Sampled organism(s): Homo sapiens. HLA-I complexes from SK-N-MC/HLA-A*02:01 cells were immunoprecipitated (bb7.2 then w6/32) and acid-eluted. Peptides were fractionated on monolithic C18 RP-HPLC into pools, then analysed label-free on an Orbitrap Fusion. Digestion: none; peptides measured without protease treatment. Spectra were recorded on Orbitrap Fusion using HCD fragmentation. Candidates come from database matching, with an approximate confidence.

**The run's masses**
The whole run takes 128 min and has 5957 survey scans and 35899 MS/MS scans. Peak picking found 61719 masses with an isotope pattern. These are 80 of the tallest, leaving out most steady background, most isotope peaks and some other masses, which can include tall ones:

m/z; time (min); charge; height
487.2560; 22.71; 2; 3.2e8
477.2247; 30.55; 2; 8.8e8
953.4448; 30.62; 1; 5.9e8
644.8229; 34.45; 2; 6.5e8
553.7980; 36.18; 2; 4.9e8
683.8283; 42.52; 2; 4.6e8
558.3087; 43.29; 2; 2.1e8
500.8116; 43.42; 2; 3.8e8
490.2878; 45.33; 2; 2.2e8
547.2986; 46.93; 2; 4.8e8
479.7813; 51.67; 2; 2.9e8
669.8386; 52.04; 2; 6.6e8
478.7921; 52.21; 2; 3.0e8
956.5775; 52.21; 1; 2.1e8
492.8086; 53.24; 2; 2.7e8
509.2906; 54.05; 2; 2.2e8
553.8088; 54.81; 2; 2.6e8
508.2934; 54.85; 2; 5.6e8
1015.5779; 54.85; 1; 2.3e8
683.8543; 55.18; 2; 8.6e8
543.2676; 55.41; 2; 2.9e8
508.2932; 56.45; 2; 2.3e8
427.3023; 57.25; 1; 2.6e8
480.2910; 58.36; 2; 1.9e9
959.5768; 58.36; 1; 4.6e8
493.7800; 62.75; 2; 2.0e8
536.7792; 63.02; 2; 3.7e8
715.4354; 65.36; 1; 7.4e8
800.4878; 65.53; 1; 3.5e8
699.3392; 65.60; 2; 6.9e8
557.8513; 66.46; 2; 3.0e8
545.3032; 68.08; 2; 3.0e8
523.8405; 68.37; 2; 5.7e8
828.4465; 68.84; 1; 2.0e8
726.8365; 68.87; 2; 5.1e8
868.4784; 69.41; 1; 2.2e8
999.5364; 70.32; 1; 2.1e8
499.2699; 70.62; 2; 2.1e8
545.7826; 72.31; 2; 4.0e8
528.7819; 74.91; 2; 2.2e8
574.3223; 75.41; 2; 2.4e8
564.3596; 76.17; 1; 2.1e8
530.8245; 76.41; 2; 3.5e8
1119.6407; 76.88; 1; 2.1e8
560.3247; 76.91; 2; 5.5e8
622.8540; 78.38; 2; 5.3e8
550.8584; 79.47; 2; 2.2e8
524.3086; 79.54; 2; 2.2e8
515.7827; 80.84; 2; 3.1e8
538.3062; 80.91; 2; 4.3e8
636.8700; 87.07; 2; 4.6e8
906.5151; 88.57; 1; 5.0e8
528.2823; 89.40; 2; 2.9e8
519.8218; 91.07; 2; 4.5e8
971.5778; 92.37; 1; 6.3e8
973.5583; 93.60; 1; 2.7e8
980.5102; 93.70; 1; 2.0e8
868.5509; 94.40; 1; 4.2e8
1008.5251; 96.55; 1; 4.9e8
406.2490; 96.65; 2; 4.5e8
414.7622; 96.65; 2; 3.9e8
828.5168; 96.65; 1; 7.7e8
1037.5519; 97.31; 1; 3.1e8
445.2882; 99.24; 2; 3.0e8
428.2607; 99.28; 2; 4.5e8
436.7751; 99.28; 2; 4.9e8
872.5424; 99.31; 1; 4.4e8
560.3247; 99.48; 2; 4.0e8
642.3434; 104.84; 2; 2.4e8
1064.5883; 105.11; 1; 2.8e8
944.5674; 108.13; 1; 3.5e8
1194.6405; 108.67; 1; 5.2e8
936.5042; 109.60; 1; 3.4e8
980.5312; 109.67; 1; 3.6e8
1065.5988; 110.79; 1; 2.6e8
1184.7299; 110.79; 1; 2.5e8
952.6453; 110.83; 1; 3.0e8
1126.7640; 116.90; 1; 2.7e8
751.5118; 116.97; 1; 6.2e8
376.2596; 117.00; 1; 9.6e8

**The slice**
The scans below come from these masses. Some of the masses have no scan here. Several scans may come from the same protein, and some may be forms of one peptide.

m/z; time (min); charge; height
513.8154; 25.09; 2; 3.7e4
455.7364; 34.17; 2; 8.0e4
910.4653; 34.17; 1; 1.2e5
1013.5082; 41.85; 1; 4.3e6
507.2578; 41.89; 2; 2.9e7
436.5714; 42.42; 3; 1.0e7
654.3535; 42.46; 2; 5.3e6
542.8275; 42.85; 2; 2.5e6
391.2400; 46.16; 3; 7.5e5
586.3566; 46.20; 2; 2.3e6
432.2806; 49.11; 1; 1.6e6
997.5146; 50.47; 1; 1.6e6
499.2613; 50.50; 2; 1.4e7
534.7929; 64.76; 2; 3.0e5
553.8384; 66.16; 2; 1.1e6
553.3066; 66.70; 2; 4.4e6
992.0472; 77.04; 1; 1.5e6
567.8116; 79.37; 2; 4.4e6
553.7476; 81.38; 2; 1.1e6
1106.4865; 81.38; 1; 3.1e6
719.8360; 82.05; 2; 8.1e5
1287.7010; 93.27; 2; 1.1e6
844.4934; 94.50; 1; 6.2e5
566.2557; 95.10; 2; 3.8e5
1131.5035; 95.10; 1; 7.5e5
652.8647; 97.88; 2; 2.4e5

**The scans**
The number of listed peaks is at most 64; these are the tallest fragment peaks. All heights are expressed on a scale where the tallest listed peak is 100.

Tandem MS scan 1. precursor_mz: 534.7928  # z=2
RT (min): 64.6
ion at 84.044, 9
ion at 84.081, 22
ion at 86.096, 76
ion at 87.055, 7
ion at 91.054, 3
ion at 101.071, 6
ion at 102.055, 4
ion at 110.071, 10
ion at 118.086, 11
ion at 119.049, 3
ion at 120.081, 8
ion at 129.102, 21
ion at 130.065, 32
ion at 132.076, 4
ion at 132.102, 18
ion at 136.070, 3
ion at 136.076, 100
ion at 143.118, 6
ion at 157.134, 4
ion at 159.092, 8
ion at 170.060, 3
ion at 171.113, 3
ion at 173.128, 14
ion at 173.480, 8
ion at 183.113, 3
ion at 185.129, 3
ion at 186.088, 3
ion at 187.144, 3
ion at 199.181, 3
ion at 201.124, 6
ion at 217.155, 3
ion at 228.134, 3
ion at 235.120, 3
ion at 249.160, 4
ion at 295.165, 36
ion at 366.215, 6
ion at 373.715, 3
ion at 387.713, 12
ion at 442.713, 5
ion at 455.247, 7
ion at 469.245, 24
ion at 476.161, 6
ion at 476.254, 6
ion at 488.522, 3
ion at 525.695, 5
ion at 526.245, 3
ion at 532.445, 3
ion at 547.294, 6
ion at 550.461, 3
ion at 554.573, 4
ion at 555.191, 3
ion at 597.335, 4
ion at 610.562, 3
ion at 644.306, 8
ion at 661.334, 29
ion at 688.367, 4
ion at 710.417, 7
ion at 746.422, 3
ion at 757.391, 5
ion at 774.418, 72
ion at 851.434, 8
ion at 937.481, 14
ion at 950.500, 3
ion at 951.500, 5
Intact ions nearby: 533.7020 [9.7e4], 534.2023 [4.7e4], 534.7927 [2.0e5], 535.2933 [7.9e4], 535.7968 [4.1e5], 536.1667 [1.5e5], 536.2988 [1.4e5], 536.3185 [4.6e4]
Ranking:
* KM[Oxidation]SLANIYL: 99%
Matched peaks: 84.081: imm K-NH3 | 86.096: imm L/I | 87.055: imm N | 132.102: y1 | 136.076: imm Y | 157.134: LA-CO internal | 173.128: SL-CO internal | 183.113: SL-H2O internal | 185.129: LA internal | 186.088: AN internal | 201.124: SL internal | 228.134: NI internal | 295.165: y2 | 387.713: b7²⁺ | 469.245: b8²⁺ | 476.254: b4 | 547.294: b5 | 597.335: b6-CH4SO | 644.306: b6-NH3 | 661.334: b6 | 710.417: b7-CH4SO | 746.422: a7 | 757.391: b7-NH3 | 774.418: b7 | 937.481: b8

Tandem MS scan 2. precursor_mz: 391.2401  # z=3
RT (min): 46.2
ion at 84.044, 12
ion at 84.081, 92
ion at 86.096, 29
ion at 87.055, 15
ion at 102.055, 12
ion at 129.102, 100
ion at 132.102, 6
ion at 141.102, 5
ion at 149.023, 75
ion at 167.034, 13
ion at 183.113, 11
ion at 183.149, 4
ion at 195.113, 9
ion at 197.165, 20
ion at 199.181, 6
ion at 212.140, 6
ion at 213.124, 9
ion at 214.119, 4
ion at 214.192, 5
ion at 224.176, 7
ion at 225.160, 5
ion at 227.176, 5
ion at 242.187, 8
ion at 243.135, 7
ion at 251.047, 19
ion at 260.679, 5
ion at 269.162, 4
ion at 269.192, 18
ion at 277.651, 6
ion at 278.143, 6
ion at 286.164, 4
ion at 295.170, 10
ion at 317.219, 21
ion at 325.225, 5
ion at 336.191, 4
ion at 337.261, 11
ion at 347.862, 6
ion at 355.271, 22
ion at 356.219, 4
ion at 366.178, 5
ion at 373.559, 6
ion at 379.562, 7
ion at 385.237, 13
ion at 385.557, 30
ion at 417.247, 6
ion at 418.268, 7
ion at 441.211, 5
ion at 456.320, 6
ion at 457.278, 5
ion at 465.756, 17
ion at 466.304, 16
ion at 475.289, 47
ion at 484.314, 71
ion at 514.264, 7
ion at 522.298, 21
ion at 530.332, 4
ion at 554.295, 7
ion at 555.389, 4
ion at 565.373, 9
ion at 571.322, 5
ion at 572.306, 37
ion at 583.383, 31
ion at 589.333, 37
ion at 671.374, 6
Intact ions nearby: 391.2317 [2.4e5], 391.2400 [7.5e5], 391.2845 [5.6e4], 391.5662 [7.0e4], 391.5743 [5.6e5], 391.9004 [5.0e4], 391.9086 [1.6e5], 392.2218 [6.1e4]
Ranking:
* KLLEVNGTKGL: 99%
Matched peaks: 84.044: imm E-H2O | 84.081: imm K-NH3 | 86.096: imm L/I | 87.055: imm N | 102.055: imm E | 132.102: y1 | 199.181: LL-CO internal | 214.119: VN internal | 214.192: a2 | 224.176: b2-H2O | 225.160: b2-NH3 | 227.176: LL internal | 242.187: b2 | 243.135: LE internal | 286.164: y6-H2O²⁺ | 295.170: y6²⁺ | 317.219: y3 | 336.191: y7-NH3²⁺ | 337.261: b3-H2O | 355.271: b3 | 356.219: LLE internal | 385.237: precursor-H2O³⁺ | 418.268: y4 | 456.320: a4 | 457.278: y5-H2O | 466.304: b4-H2O | 475.289: y5 | 484.314: b4 | 555.389: a5 | 565.373: b5-H2O | 571.322: y6-H2O | 572.306: y6-NH3 | 583.383: b5 | 589.333: y6 | 671.374: y7-NH3

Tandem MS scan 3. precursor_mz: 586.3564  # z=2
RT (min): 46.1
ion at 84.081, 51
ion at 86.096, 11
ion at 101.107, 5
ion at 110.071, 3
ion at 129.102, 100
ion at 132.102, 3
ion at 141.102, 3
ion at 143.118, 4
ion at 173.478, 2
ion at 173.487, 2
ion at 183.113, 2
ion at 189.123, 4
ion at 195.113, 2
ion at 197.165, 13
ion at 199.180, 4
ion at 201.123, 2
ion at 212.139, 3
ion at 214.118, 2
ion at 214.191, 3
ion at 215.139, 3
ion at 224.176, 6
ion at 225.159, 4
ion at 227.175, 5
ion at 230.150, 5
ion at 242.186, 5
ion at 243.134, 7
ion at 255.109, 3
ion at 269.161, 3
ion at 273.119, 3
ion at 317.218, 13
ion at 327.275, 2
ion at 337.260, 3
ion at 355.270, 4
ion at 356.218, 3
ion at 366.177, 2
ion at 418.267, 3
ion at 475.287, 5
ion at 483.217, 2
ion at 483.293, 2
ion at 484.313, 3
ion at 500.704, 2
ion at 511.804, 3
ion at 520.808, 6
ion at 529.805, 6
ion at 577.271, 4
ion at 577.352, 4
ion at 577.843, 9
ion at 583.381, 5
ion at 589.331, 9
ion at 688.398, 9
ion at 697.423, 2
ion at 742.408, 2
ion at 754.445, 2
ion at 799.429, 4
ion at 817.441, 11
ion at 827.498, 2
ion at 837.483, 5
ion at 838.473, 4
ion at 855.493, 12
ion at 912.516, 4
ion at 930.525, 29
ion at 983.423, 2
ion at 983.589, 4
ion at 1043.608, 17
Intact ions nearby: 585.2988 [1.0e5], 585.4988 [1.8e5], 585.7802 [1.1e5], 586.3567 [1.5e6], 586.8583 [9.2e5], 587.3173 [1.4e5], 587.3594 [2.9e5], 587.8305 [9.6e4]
Same neutral mass as scan 2, at another charge and at about the same time. Shared peaks include scan 2's b3, b4, b5, y1, y3, y4, y5 and y6.
Ranking:
* KLLEVNGTKGL: 99%
Matched peaks: 84.081: imm K-NH3 | 86.096: imm L/I | 101.107: a1 | 132.102: y1 | 189.123: y2 | 199.180: LL-CO internal | 212.139: TK-H2O internal | 214.118: VN internal | 214.191: a2 | 215.139: LE-CO internal | 224.176: b2-H2O | 225.159: b2-NH3 | 227.175: LL internal | 230.150: TK internal | 242.186: b2 | 243.134: LE internal | 255.109: NGT-H2O internal | 273.119: NGT internal | 317.218: y3 | 327.275: a3 | 337.260: b3-H2O | 355.270: b3 | 356.218: LLE internal | 418.267: y4 | 475.287: y5 | 483.293: b9-H2O²⁺ | 484.313: b4 | 511.804: b10-H2O²⁺ | 520.808: b10²⁺ | 577.352: precursor-H2O²⁺ | 577.843: precursor-NH3²⁺ | 583.381: b5 | 589.331: y6 | 688.398: y7 | 697.423: b6 | 754.445: b7 | 799.429: y8-H2O | 817.441: y8 | 827.498: a8 | 837.483: b8-H2O | 838.473: b8-NH3 | 855.493: b8 | 912.516: y9-H2O | 930.525: y9 | 983.589: b9 | 1043.608: y10

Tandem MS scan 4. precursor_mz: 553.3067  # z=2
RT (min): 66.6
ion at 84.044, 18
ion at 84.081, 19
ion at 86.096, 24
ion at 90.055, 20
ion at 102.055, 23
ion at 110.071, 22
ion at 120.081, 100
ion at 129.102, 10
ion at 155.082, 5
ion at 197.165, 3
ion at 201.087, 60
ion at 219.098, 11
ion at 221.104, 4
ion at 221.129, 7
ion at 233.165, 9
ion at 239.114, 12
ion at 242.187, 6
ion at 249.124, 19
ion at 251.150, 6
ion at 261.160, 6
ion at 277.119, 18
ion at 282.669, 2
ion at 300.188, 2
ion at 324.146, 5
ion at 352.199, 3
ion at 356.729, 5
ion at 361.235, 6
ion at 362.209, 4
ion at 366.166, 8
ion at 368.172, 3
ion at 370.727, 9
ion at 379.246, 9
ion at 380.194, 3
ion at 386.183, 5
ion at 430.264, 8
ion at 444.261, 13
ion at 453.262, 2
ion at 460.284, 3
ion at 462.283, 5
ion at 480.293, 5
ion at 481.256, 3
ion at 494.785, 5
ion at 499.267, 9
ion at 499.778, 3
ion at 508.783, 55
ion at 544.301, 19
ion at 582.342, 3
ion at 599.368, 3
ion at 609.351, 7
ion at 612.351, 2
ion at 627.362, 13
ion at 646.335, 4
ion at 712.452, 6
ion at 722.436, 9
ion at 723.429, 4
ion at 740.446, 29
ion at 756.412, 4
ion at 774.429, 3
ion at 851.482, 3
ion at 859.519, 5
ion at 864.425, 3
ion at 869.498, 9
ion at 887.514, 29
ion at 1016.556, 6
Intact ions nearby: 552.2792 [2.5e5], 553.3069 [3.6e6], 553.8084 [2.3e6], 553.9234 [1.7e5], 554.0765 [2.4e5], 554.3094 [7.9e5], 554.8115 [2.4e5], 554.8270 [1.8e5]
Ranking:
* KLHTFLFEA: 99%
Matched peaks: 84.044: imm E-H2O | 84.081: imm K-NH3 | 86.096: imm L/I | 90.055: y1 | 102.055: imm E | 110.071: imm H | 120.081: imm F | 201.087: y2-H2O | 219.098: y2 | 221.104: HT-H2O internal | 221.129: TF-CO internal | 233.165: FL-CO internal | 239.114: HT internal | 242.187: b2 | 249.124: TF internal | 251.150: LH internal | 261.160: FL internal | 277.119: FE internal | 352.199: LHT internal | 361.235: b3-H2O | 362.209: b6-NH3²⁺ | 366.166: y3 | 368.172: HTF-H2O internal | 370.727: b6²⁺ | 379.246: b3 | 386.183: HTF internal | 444.261: b7²⁺ | 462.283: b4-H2O | 480.293: b4 | 499.267: LHTF internal | 499.778: b8-H2O²⁺ | 508.783: b8²⁺ | 544.301: precursor-H2O²⁺ | 599.368: a5 | 609.351: b5-H2O | 627.362: b5 | 712.452: a6 | 722.436: b6-H2O | 740.446: b6 | 859.519: a7 | 864.425: y7 | 869.498: b7-H2O | 887.514: b7 | 1016.556: b8

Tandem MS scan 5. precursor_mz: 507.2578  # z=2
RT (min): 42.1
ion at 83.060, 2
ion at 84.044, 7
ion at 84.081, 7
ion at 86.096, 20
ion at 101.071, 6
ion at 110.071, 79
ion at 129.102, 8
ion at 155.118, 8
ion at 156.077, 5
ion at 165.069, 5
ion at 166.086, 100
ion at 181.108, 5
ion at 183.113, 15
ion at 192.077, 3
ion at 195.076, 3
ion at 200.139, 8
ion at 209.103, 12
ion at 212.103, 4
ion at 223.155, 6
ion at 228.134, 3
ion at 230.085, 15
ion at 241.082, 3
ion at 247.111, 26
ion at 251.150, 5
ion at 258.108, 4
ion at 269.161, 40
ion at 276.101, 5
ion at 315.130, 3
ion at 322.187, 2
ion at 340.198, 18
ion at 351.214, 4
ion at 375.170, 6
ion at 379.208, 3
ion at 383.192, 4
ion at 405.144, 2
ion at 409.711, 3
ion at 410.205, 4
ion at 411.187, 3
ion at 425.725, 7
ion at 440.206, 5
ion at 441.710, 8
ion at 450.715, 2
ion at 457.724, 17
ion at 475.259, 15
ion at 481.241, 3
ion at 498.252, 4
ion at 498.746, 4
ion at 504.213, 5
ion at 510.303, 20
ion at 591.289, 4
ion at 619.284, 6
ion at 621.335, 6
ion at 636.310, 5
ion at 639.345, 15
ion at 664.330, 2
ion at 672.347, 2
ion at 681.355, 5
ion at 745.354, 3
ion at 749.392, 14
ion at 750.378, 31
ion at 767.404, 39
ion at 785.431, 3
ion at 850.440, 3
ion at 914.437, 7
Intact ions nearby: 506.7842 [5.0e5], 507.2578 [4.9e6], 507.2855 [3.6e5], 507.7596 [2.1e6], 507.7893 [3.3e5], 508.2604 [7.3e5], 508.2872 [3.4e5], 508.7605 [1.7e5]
Ranking:
* VM[Oxidation]QEGLAHI: 99%
Matched peaks: 84.044: imm E-H2O | 86.096: imm L/I | 101.071: imm Q | 110.071: imm H | 181.108: AH-CO internal | 183.113: b2-CH4SO | 209.103: AH internal | 247.111: b2 | 251.150: y2-H2O | 258.108: QE internal | 269.161: y2 | 276.101: M[Oxidation]Q internal | 315.130: QEG internal | 322.187: y3-H2O | 340.198: y3 | 375.170: b3 | 379.208: GLAH internal | 405.144: M[Oxidation]QE internal | 425.725: y8-CH4SO²⁺ | 441.710: b8²⁺ | 457.724: y8²⁺ | 475.259: precursor-CH4SO²⁺ | 498.252: precursor-H2O²⁺ | 498.746: precursor-NH3²⁺ | 504.213: b4 | 510.303: y5 | 621.335: y6-H2O | 639.345: y6 | 681.355: b7-CH4SO | 745.354: b7 | 749.392: y7-H2O | 750.378: y7-NH3 | 767.404: y7 | 850.440: y8-CH4SO | 914.437: y8

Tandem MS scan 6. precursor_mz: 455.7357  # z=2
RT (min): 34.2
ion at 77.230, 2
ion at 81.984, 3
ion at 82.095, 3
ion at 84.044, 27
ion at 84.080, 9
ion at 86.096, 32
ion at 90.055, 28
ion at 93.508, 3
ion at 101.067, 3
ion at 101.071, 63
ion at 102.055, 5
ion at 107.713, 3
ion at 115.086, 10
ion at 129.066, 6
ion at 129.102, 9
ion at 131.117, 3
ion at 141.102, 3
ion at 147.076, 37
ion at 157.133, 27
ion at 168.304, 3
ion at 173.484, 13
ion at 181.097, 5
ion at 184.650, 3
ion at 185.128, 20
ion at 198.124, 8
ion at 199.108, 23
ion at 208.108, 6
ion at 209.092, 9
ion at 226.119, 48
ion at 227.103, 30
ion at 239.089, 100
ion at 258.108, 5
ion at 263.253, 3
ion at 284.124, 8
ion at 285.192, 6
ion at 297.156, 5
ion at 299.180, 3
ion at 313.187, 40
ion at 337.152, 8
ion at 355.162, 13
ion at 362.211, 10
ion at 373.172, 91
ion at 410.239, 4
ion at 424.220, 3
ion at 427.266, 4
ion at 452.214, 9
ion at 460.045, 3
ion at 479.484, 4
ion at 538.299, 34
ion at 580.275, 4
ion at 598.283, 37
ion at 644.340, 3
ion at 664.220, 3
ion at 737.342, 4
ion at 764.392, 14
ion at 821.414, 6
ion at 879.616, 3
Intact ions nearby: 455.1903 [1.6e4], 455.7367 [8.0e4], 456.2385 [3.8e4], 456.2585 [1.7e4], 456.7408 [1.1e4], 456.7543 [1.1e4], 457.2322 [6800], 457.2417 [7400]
Ranking:
* ALQPQPEGA: 99%
Matched peaks: 84.044: imm E-H2O | 86.096: imm L/I | 90.055: y1 | 101.071: imm Q | 102.055: imm E | 129.066: y2-H2O | 147.076: y2 | 157.133: a2 | 185.128: b2 | 198.124: QP-CO internal | 199.108: PE-CO internal | 209.092: PE-H2O internal | 226.119: QP internal | 227.103: PE internal | 258.108: y3-H2O | 284.124: PEG internal | 285.192: a3 | 313.187: b3 | 355.162: y4-H2O | 373.172: y4 | 410.239: b4 | 452.214: PQPE internal | 538.299: b5 | 580.275: y6-H2O | 598.283: y6 | 764.392: b7 | 821.414: b8

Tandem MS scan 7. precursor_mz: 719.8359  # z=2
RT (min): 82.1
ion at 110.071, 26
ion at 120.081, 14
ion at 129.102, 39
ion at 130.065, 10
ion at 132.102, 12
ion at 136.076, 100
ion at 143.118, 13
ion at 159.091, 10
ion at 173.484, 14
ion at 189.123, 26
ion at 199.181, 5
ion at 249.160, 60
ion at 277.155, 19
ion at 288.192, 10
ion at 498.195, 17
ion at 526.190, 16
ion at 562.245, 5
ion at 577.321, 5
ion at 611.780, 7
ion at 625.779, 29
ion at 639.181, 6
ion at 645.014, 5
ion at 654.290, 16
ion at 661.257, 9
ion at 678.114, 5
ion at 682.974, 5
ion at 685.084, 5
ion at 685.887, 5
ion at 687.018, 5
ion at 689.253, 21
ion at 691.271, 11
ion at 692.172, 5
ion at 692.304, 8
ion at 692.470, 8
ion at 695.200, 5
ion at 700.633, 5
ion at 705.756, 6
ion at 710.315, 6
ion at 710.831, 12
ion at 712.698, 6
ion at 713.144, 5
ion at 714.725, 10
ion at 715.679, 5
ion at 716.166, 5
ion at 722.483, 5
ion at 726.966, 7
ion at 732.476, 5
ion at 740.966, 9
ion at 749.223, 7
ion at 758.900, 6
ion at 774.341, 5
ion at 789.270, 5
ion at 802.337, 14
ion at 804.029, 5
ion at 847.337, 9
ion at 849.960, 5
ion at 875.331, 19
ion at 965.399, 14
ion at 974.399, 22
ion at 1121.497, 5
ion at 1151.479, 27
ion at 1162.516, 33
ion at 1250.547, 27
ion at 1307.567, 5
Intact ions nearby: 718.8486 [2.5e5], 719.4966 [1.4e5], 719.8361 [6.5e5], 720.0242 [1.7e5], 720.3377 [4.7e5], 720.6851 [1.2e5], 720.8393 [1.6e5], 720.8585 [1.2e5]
Ranking:
* YLSDEGHYWVGL: 99%
Matched peaks: 110.071: imm H | 132.102: y1 | 136.076: imm Y | 159.091: imm W | 189.123: y2 | 249.160: a2 | 277.155: b2 | 288.192: y3 | 625.779: b10²⁺ | 654.290: b11²⁺ | 710.831: precursor-H2O²⁺ | 774.341: a7 | 802.337: b7 | 965.399: b8 | 1151.479: b9 | 1162.516: y10 | 1250.547: b10 | 1307.567: b11

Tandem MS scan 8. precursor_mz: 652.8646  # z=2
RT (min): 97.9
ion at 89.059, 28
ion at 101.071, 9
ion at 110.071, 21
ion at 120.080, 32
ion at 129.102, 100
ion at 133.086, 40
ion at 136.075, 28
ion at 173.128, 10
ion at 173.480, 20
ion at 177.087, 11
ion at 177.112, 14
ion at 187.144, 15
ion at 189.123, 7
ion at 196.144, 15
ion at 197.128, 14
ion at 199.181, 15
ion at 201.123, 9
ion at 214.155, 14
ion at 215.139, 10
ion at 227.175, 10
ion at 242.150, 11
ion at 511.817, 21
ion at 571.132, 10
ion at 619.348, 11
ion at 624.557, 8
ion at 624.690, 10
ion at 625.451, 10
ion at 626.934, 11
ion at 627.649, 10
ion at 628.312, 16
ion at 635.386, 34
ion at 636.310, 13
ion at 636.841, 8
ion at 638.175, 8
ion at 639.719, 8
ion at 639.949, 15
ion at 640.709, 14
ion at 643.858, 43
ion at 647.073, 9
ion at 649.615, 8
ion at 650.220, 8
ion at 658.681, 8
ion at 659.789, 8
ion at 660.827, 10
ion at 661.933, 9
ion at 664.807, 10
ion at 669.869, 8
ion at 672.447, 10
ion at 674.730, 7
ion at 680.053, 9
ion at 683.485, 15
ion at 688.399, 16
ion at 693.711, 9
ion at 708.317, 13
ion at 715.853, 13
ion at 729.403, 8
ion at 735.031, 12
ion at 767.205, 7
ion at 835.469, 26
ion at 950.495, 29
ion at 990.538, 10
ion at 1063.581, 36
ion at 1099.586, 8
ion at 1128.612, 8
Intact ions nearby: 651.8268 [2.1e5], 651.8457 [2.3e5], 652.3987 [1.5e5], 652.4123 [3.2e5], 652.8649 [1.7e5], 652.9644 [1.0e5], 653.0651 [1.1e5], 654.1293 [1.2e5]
Ranking:
* QLLDFERTLGL: 90%
Matched peaks: 101.071: a1 | 120.080: imm F | 189.123: y2 | 214.155: a2 | 242.150: b2 | 643.858: precursor-H2O²⁺ | 688.399: y6 | 835.469: y7 | 950.495: y8 | 1063.581: y9 | 1099.586: b9-NH3

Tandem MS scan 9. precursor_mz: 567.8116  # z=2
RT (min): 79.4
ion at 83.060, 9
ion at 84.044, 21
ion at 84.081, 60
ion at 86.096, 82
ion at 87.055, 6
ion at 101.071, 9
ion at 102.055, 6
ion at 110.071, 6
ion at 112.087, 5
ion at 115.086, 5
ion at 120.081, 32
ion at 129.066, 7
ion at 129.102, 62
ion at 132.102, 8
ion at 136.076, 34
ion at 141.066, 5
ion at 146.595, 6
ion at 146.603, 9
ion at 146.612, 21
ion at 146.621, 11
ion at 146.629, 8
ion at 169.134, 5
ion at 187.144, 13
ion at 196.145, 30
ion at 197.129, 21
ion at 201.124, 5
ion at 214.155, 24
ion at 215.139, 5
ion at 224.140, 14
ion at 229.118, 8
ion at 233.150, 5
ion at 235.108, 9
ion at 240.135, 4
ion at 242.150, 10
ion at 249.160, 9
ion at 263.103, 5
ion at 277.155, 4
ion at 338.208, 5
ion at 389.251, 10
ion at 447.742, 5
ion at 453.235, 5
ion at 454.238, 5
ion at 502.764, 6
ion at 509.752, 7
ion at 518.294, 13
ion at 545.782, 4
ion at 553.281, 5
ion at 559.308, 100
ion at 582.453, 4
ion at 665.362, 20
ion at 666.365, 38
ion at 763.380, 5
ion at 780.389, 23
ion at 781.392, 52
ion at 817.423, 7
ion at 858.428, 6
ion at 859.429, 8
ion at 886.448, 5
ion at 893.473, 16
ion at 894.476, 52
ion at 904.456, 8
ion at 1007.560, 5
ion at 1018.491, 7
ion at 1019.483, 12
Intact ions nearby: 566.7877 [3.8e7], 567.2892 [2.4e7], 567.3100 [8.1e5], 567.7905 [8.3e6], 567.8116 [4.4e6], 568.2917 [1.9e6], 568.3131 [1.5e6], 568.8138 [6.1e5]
Against scan 8, this peptide measures about 170.11 Da lighter. Recurring here: scan 8's b2. Shifted by that mass: scan 8's y6 to 518.294 (y4 here), y7 to 665.362 (y5 here), y8 to 780.389 (y6 here), y9 to 893.473 (y7 here).
Ranking:
* QLLDFERTL: 99%
Matched peaks: 84.044: imm E-H2O | 86.096: imm L/I | 101.071: a1 | 102.055: imm E | 112.087: imm R-NH3 | 120.081: imm F | 132.102: y1 | 214.155: a2 | 215.139: y2-H2O | 224.140: b2-H2O | 233.150: y2 | 242.150: b2 | 338.208: b3-NH3 | 389.251: y3 | 453.235: b4-NH3 | 518.294: y4 | 665.362: y5 | 780.389: y6 | 893.473: y7

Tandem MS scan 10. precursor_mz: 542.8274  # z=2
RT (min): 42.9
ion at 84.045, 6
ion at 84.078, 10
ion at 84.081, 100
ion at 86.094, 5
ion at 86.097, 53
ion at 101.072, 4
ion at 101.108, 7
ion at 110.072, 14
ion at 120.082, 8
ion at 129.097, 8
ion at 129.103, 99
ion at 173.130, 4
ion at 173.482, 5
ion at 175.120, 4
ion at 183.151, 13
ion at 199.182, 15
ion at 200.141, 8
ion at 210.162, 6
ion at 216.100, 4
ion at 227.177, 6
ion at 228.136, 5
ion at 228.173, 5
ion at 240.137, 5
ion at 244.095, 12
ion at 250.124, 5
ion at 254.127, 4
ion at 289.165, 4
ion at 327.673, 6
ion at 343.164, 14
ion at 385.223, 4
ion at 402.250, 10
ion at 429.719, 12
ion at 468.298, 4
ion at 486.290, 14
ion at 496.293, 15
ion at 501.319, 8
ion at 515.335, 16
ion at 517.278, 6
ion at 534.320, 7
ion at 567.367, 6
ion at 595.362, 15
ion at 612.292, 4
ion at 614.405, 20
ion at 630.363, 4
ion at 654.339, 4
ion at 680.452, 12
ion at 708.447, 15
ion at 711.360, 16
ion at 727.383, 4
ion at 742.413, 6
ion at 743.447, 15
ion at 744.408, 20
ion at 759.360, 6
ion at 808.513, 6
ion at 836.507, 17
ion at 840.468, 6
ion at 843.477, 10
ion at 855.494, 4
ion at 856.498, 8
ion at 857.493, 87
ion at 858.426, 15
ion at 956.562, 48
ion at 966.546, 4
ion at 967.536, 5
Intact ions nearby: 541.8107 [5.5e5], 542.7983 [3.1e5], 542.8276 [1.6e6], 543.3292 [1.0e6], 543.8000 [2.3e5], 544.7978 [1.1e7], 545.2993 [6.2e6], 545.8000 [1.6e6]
Ranking:
* KVNEVLNRL: 99%
Matched peaks: 84.045: imm E-H2O | 84.081: imm K-NH3 | 86.097: imm L/I | 101.108: a1 | 210.162: b2-H2O | 228.173: b2 | 343.164: VNE internal | 385.223: y3-NH3 | 402.250: y3 | 515.335: y4 | 534.320: precursor-NH3²⁺ | 614.405: y5 | 743.447: y6 | 840.468: y7-NH3 | 857.493: y7 | 956.562: y8
Likely co-fragmented peptide: ILFGHENRV (2+), giving 227.177: b2 | 517.278: y4 | 654.339: y5 | 711.360: y6 | 858.426: y7

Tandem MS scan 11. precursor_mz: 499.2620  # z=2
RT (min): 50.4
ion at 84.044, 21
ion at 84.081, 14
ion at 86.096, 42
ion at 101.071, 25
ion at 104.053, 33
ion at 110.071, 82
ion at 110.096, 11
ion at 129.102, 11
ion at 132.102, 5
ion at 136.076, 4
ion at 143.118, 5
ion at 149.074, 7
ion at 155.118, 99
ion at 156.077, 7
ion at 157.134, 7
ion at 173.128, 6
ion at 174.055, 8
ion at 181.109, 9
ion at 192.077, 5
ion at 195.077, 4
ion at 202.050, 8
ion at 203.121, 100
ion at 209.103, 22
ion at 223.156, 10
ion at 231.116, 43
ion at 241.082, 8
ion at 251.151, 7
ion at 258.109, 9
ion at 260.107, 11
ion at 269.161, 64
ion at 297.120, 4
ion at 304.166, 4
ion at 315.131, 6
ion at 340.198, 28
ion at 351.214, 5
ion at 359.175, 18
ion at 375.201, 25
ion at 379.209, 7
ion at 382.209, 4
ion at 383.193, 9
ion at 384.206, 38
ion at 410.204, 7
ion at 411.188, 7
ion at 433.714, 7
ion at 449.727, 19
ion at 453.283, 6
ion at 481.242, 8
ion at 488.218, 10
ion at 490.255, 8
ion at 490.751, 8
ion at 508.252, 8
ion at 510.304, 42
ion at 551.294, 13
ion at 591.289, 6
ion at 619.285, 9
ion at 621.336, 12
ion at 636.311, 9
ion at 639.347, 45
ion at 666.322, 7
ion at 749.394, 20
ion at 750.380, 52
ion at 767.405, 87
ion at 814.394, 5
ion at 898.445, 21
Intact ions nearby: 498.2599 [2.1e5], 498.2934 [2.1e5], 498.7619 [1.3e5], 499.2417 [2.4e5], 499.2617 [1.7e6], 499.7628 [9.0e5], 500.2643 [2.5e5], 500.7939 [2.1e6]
Relative to scan 5, this peptide measures about 15.99 Da lighter. Shared peaks include that scan's y2, y3, y5, y6 and y7. Moved by the same mass, divided by the ion's charge: scan 5's b2 to 231.116, b3 to 359.175, b4 to 488.218, b8²⁺ to 433.714, y8 to 898.445.
Ranking:
* VMQEGLAHI: 99%
Matched peaks: 84.044: imm E-H2O | 86.096: imm L/I | 101.071: imm Q | 104.053: imm M | 110.071: imm H | 132.102: y1 | 181.109: AH-CO internal | 203.121: a2 | 209.103: AH internal | 231.116: b2 | 251.151: y2-H2O | 258.109: QE internal | 260.107: MQ internal | 269.161: y2 | 297.120: QEG-H2O internal | 315.131: QEG internal | 340.198: y3 | 359.175: b3 | 375.201: y7-H2O²⁺ | 379.209: GLAH internal | 384.206: y7²⁺ | 433.714: b8²⁺ | 449.727: y8²⁺ | 453.283: y4 | 488.218: b4 | 490.255: precursor-H2O²⁺ | 490.751: precursor-NH3²⁺ | 510.304: y5 | 621.336: y6-H2O | 639.347: y6 | 749.394: y7-H2O | 750.380: y7-NH3 | 767.405: y7 | 898.445: y8

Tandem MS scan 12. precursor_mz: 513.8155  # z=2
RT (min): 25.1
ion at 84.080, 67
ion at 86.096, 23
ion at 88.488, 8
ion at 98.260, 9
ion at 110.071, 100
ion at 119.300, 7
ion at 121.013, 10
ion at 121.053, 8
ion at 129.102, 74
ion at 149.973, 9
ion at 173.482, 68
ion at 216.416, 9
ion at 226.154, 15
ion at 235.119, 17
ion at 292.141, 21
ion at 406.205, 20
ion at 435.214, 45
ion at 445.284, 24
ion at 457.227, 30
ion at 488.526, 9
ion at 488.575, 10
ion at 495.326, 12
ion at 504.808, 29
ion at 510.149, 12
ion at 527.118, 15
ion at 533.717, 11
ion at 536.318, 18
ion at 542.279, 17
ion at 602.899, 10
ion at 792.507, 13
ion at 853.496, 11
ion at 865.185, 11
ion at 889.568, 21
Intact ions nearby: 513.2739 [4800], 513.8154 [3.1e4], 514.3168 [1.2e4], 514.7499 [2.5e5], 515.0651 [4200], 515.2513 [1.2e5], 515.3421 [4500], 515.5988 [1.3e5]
Ranking: none found

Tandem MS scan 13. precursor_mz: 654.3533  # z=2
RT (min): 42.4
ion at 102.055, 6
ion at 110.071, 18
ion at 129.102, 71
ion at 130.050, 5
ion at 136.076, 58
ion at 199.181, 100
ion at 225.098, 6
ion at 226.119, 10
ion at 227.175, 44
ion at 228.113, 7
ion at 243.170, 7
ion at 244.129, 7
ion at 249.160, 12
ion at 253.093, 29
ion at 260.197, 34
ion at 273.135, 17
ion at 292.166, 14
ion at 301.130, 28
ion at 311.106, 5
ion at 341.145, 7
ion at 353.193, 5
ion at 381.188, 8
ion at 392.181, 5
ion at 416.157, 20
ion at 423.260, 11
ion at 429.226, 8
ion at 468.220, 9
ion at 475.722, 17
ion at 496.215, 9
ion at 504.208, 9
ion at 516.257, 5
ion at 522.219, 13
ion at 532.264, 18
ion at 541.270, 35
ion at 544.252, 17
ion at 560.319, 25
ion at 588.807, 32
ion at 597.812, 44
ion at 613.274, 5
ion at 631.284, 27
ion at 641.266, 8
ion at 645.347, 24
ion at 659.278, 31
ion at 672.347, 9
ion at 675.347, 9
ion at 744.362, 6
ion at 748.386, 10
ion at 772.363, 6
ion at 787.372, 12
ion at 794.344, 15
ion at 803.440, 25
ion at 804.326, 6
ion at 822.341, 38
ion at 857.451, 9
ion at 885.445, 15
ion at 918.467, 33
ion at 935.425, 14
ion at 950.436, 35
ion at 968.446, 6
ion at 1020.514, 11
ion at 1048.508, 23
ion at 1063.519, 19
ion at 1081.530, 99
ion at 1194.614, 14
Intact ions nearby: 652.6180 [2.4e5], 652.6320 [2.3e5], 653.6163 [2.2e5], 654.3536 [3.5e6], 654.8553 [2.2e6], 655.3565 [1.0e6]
Ranking:
* ILYDKDHYKL: 99%
Matched peaks: 110.071: imm H | 136.076: imm Y | 199.181: a2 | 225.098: DH-CO internal | 227.175: b2 | 243.170: y2-NH3 | 244.129: DK internal | 253.093: DH internal | 260.197: y2 | 273.135: HY-CO internal | 292.166: YK internal | 301.130: HY internal | 381.188: KDH internal | 392.181: LYD internal | 416.157: DHY internal | 423.260: y3 | 429.226: HYK internal | 496.215: DKDH internal | 522.219: YDKD internal | 532.264: y8-H2O²⁺ | 541.270: y8²⁺ | 544.252: KDHY internal | 560.319: y4 | 588.807: b9²⁺ | 597.812: y9²⁺ | 645.347: precursor-H2O²⁺ | 675.347: y5 | 748.386: b6 | 803.440: y6 | 857.451: a7 | 885.445: b7 | 918.467: y7 | 1020.514: a8 | 1048.508: b8 | 1063.519: y8-H2O | 1081.530: y8 | 1194.614: y9

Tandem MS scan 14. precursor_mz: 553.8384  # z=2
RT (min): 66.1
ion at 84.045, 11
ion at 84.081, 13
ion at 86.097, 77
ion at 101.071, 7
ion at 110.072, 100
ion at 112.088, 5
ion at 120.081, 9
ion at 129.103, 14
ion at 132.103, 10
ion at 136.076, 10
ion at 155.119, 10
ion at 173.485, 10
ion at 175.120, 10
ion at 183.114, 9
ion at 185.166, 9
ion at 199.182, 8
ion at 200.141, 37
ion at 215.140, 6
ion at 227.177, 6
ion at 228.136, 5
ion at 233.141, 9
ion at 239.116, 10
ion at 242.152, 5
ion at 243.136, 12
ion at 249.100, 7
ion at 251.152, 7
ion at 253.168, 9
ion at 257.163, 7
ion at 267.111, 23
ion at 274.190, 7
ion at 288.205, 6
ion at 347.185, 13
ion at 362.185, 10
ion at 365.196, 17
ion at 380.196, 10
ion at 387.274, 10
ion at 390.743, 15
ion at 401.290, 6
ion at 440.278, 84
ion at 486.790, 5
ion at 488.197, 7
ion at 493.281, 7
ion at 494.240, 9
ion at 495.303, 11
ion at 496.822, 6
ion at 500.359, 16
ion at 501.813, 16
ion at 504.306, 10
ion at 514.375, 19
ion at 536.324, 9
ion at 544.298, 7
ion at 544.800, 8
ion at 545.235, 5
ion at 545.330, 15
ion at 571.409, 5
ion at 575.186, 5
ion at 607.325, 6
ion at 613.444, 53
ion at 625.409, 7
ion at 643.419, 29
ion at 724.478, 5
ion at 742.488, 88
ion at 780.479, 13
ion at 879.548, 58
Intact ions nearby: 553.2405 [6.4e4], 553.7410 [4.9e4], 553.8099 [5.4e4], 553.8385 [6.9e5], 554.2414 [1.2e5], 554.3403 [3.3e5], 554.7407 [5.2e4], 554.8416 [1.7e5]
Ranking:
* NLHELILRV: 99%
Matched peaks: 84.045: imm E-H2O | 86.097: imm L/I | 110.072: imm H | 112.088: imm R-NH3 | 199.182: LI-CO internal | 200.141: a2 | 215.140: EL-CO internal | 227.177: LI internal | 228.136: b2 | 239.116: HE-CO internal | 243.136: EL internal | 249.100: HE-H2O internal | 251.152: LH internal | 257.163: y2-NH3 | 267.111: HE internal | 274.190: y2 | 347.185: b3-H2O | 362.185: LHE-H2O internal | 365.196: b3 | 380.196: LHE internal | 387.274: y3 | 440.278: y7²⁺ | 486.790: b8-NH3²⁺ | 493.281: LHEL internal | 494.240: b4 | 495.303: b8²⁺ | 496.822: y8²⁺ | 500.359: y4 | 545.330: precursor-NH3²⁺ | 607.325: b5 | 613.444: y5 | 724.478: y6-H2O | 742.488: y6 | 879.548: y7

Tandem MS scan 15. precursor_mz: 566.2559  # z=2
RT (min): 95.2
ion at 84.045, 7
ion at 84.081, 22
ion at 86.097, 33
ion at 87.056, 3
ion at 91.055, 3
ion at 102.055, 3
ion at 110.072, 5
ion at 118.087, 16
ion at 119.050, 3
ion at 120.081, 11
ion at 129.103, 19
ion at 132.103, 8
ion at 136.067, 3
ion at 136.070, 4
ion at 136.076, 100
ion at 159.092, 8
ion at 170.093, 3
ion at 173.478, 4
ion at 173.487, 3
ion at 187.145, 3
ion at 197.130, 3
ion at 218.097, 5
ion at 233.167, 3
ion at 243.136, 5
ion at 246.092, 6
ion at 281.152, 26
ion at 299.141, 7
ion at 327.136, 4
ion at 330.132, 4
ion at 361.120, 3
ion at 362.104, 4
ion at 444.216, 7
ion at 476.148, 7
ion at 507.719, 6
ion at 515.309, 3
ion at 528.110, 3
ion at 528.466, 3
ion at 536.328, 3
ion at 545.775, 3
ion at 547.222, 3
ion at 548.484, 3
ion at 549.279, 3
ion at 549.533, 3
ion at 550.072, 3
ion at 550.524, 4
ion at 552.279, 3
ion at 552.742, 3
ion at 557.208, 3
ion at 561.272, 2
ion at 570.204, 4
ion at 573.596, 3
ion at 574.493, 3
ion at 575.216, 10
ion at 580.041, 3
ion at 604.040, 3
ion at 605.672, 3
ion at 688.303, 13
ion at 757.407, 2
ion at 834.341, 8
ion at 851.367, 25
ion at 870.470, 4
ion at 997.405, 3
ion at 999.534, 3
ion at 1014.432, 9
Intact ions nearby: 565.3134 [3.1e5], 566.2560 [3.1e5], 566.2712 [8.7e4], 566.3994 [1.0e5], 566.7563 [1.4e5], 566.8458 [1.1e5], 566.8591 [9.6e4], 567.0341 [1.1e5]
Ranking:
* NMDDVIYYV: 99%
Matched peaks: 86.097: imm L/I | 87.056: a1 | 118.087: y1 | 136.076: imm Y | 218.097: a2 | 246.092: b2 | 281.152: y2 | 299.141: YY-CO internal | 327.136: YY internal | 330.132: DDV internal | 361.120: b3 | 362.104: MDD internal | 444.216: y3 | 476.148: b4 | 547.222: a5 | 557.208: b5-H2O | 575.216: b5 | 688.303: b6 | 834.341: b7-NH3 | 851.367: b7 | 997.405: b8-NH3 | 1014.432: b8

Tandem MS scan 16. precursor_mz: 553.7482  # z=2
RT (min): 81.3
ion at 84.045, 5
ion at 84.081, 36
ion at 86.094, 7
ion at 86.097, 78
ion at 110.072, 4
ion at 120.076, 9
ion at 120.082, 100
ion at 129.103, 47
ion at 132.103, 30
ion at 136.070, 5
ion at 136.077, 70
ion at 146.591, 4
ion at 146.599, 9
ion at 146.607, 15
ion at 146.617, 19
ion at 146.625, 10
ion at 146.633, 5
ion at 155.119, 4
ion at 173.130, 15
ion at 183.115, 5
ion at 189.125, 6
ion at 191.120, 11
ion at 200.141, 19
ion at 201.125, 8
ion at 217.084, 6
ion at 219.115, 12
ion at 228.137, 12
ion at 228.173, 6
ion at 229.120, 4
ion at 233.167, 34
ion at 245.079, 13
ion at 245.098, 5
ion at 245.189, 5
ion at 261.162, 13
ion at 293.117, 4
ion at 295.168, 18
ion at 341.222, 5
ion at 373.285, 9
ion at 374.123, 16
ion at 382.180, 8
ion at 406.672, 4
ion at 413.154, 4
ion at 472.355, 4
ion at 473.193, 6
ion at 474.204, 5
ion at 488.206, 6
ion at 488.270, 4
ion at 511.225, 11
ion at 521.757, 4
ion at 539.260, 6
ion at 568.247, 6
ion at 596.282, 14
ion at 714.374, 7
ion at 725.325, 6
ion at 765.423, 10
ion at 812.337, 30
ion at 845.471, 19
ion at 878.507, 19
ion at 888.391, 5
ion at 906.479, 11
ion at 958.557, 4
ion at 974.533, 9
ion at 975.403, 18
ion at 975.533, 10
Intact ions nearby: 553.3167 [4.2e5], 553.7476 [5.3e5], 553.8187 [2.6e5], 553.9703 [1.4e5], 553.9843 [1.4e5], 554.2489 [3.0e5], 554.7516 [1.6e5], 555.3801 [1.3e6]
Ranking:
* FAYEGPM[Oxidation]YL: 99%
Matched peaks: 84.045: imm E-H2O | 86.097: imm L/I | 120.082: imm F | 132.103: y1 | 136.077: imm Y | 191.120: a2 | 219.115: b2 | 245.098: PM[Oxidation] internal | 293.117: YE internal | 295.168: y2 | 382.180: b3 | 511.225: b4 | 521.757: precursor-CH4SO²⁺ | 539.260: y4 | 568.247: b5 | 596.282: y5 | 725.325: y6 | 812.337: b7 | 888.391: y7 | 975.403: b8
Likely co-fragmented peptide: FLDEEVKLI (2+), giving 245.189: y2 | 261.162: b2 | 373.285: y3 | 472.355: y4 | 845.471: y7 | 958.557: y8 | 974.533: b8

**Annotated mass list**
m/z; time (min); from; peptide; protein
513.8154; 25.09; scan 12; no label; -
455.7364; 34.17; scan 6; ALQPQPEGA; TBC1D17
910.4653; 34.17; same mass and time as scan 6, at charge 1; ALQPQPEGA; TBC1D17
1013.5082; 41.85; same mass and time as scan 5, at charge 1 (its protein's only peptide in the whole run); VM[Oxidation]QEGLAHI; PELO (rests on one peptide)
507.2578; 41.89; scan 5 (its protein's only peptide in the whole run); VM[Oxidation]QEGLAHI; PELO (rests on one peptide)
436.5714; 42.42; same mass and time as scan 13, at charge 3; ILYDKDHYKL; GTPBP4
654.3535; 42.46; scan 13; ILYDKDHYKL; GTPBP4
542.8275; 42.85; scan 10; KVNEVLNRL; GTPBP4
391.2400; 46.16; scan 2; KLLEVNGTKGL; MTMR6
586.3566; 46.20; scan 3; KLLEVNGTKGL; MTMR6
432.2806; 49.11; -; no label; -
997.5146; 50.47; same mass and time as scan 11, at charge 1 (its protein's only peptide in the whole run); VMQEGLAHI; PELO (rests on one peptide)
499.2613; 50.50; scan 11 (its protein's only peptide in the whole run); VMQEGLAHI; PELO (rests on one peptide)
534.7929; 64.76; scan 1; KM[Oxidation]SLANIYL; GPR137B
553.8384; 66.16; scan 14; NLHELILRV; ADCK1
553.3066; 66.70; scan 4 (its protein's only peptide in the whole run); KLHTFLFEA; GPR39 (rests on one peptide)
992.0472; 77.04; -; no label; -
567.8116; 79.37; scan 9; QLLDFERTL; DUSP6 (or a close relative)
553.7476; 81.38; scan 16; FAYEGPM[Oxidation]YL; RNF145
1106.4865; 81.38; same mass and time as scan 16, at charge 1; FAYEGPM[Oxidation]YL; RNF145
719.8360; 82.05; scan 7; YLSDEGHYWVGL; BUD23
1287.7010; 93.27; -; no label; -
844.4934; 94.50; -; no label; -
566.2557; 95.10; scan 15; NMDDVIYYV; RNF145
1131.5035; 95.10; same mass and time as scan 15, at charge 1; NMDDVIYYV; RNF145
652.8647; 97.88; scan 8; QLLDFERTLGL; DUSP6 (or a close relative)

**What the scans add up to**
- Scans 8 and 9: 2 peptides of Dual specificity protein phosphatase 6 (DUSP6, Q16828). These scans cover residues 339-349 of its 381 residues. Each could also come from a close relative.
- Scans 10 and 13: 2 peptides of GTP-binding protein 4 (GTPBP4, Q9BZE4). These scans cover residues 85-94 and 352-360 of its 634 residues.
- Scans 15 and 16: 2 peptides of RING finger protein 145 (RNF145, Q96MT1). These scans cover residues 107-115 and 446-454 of its 663 residues.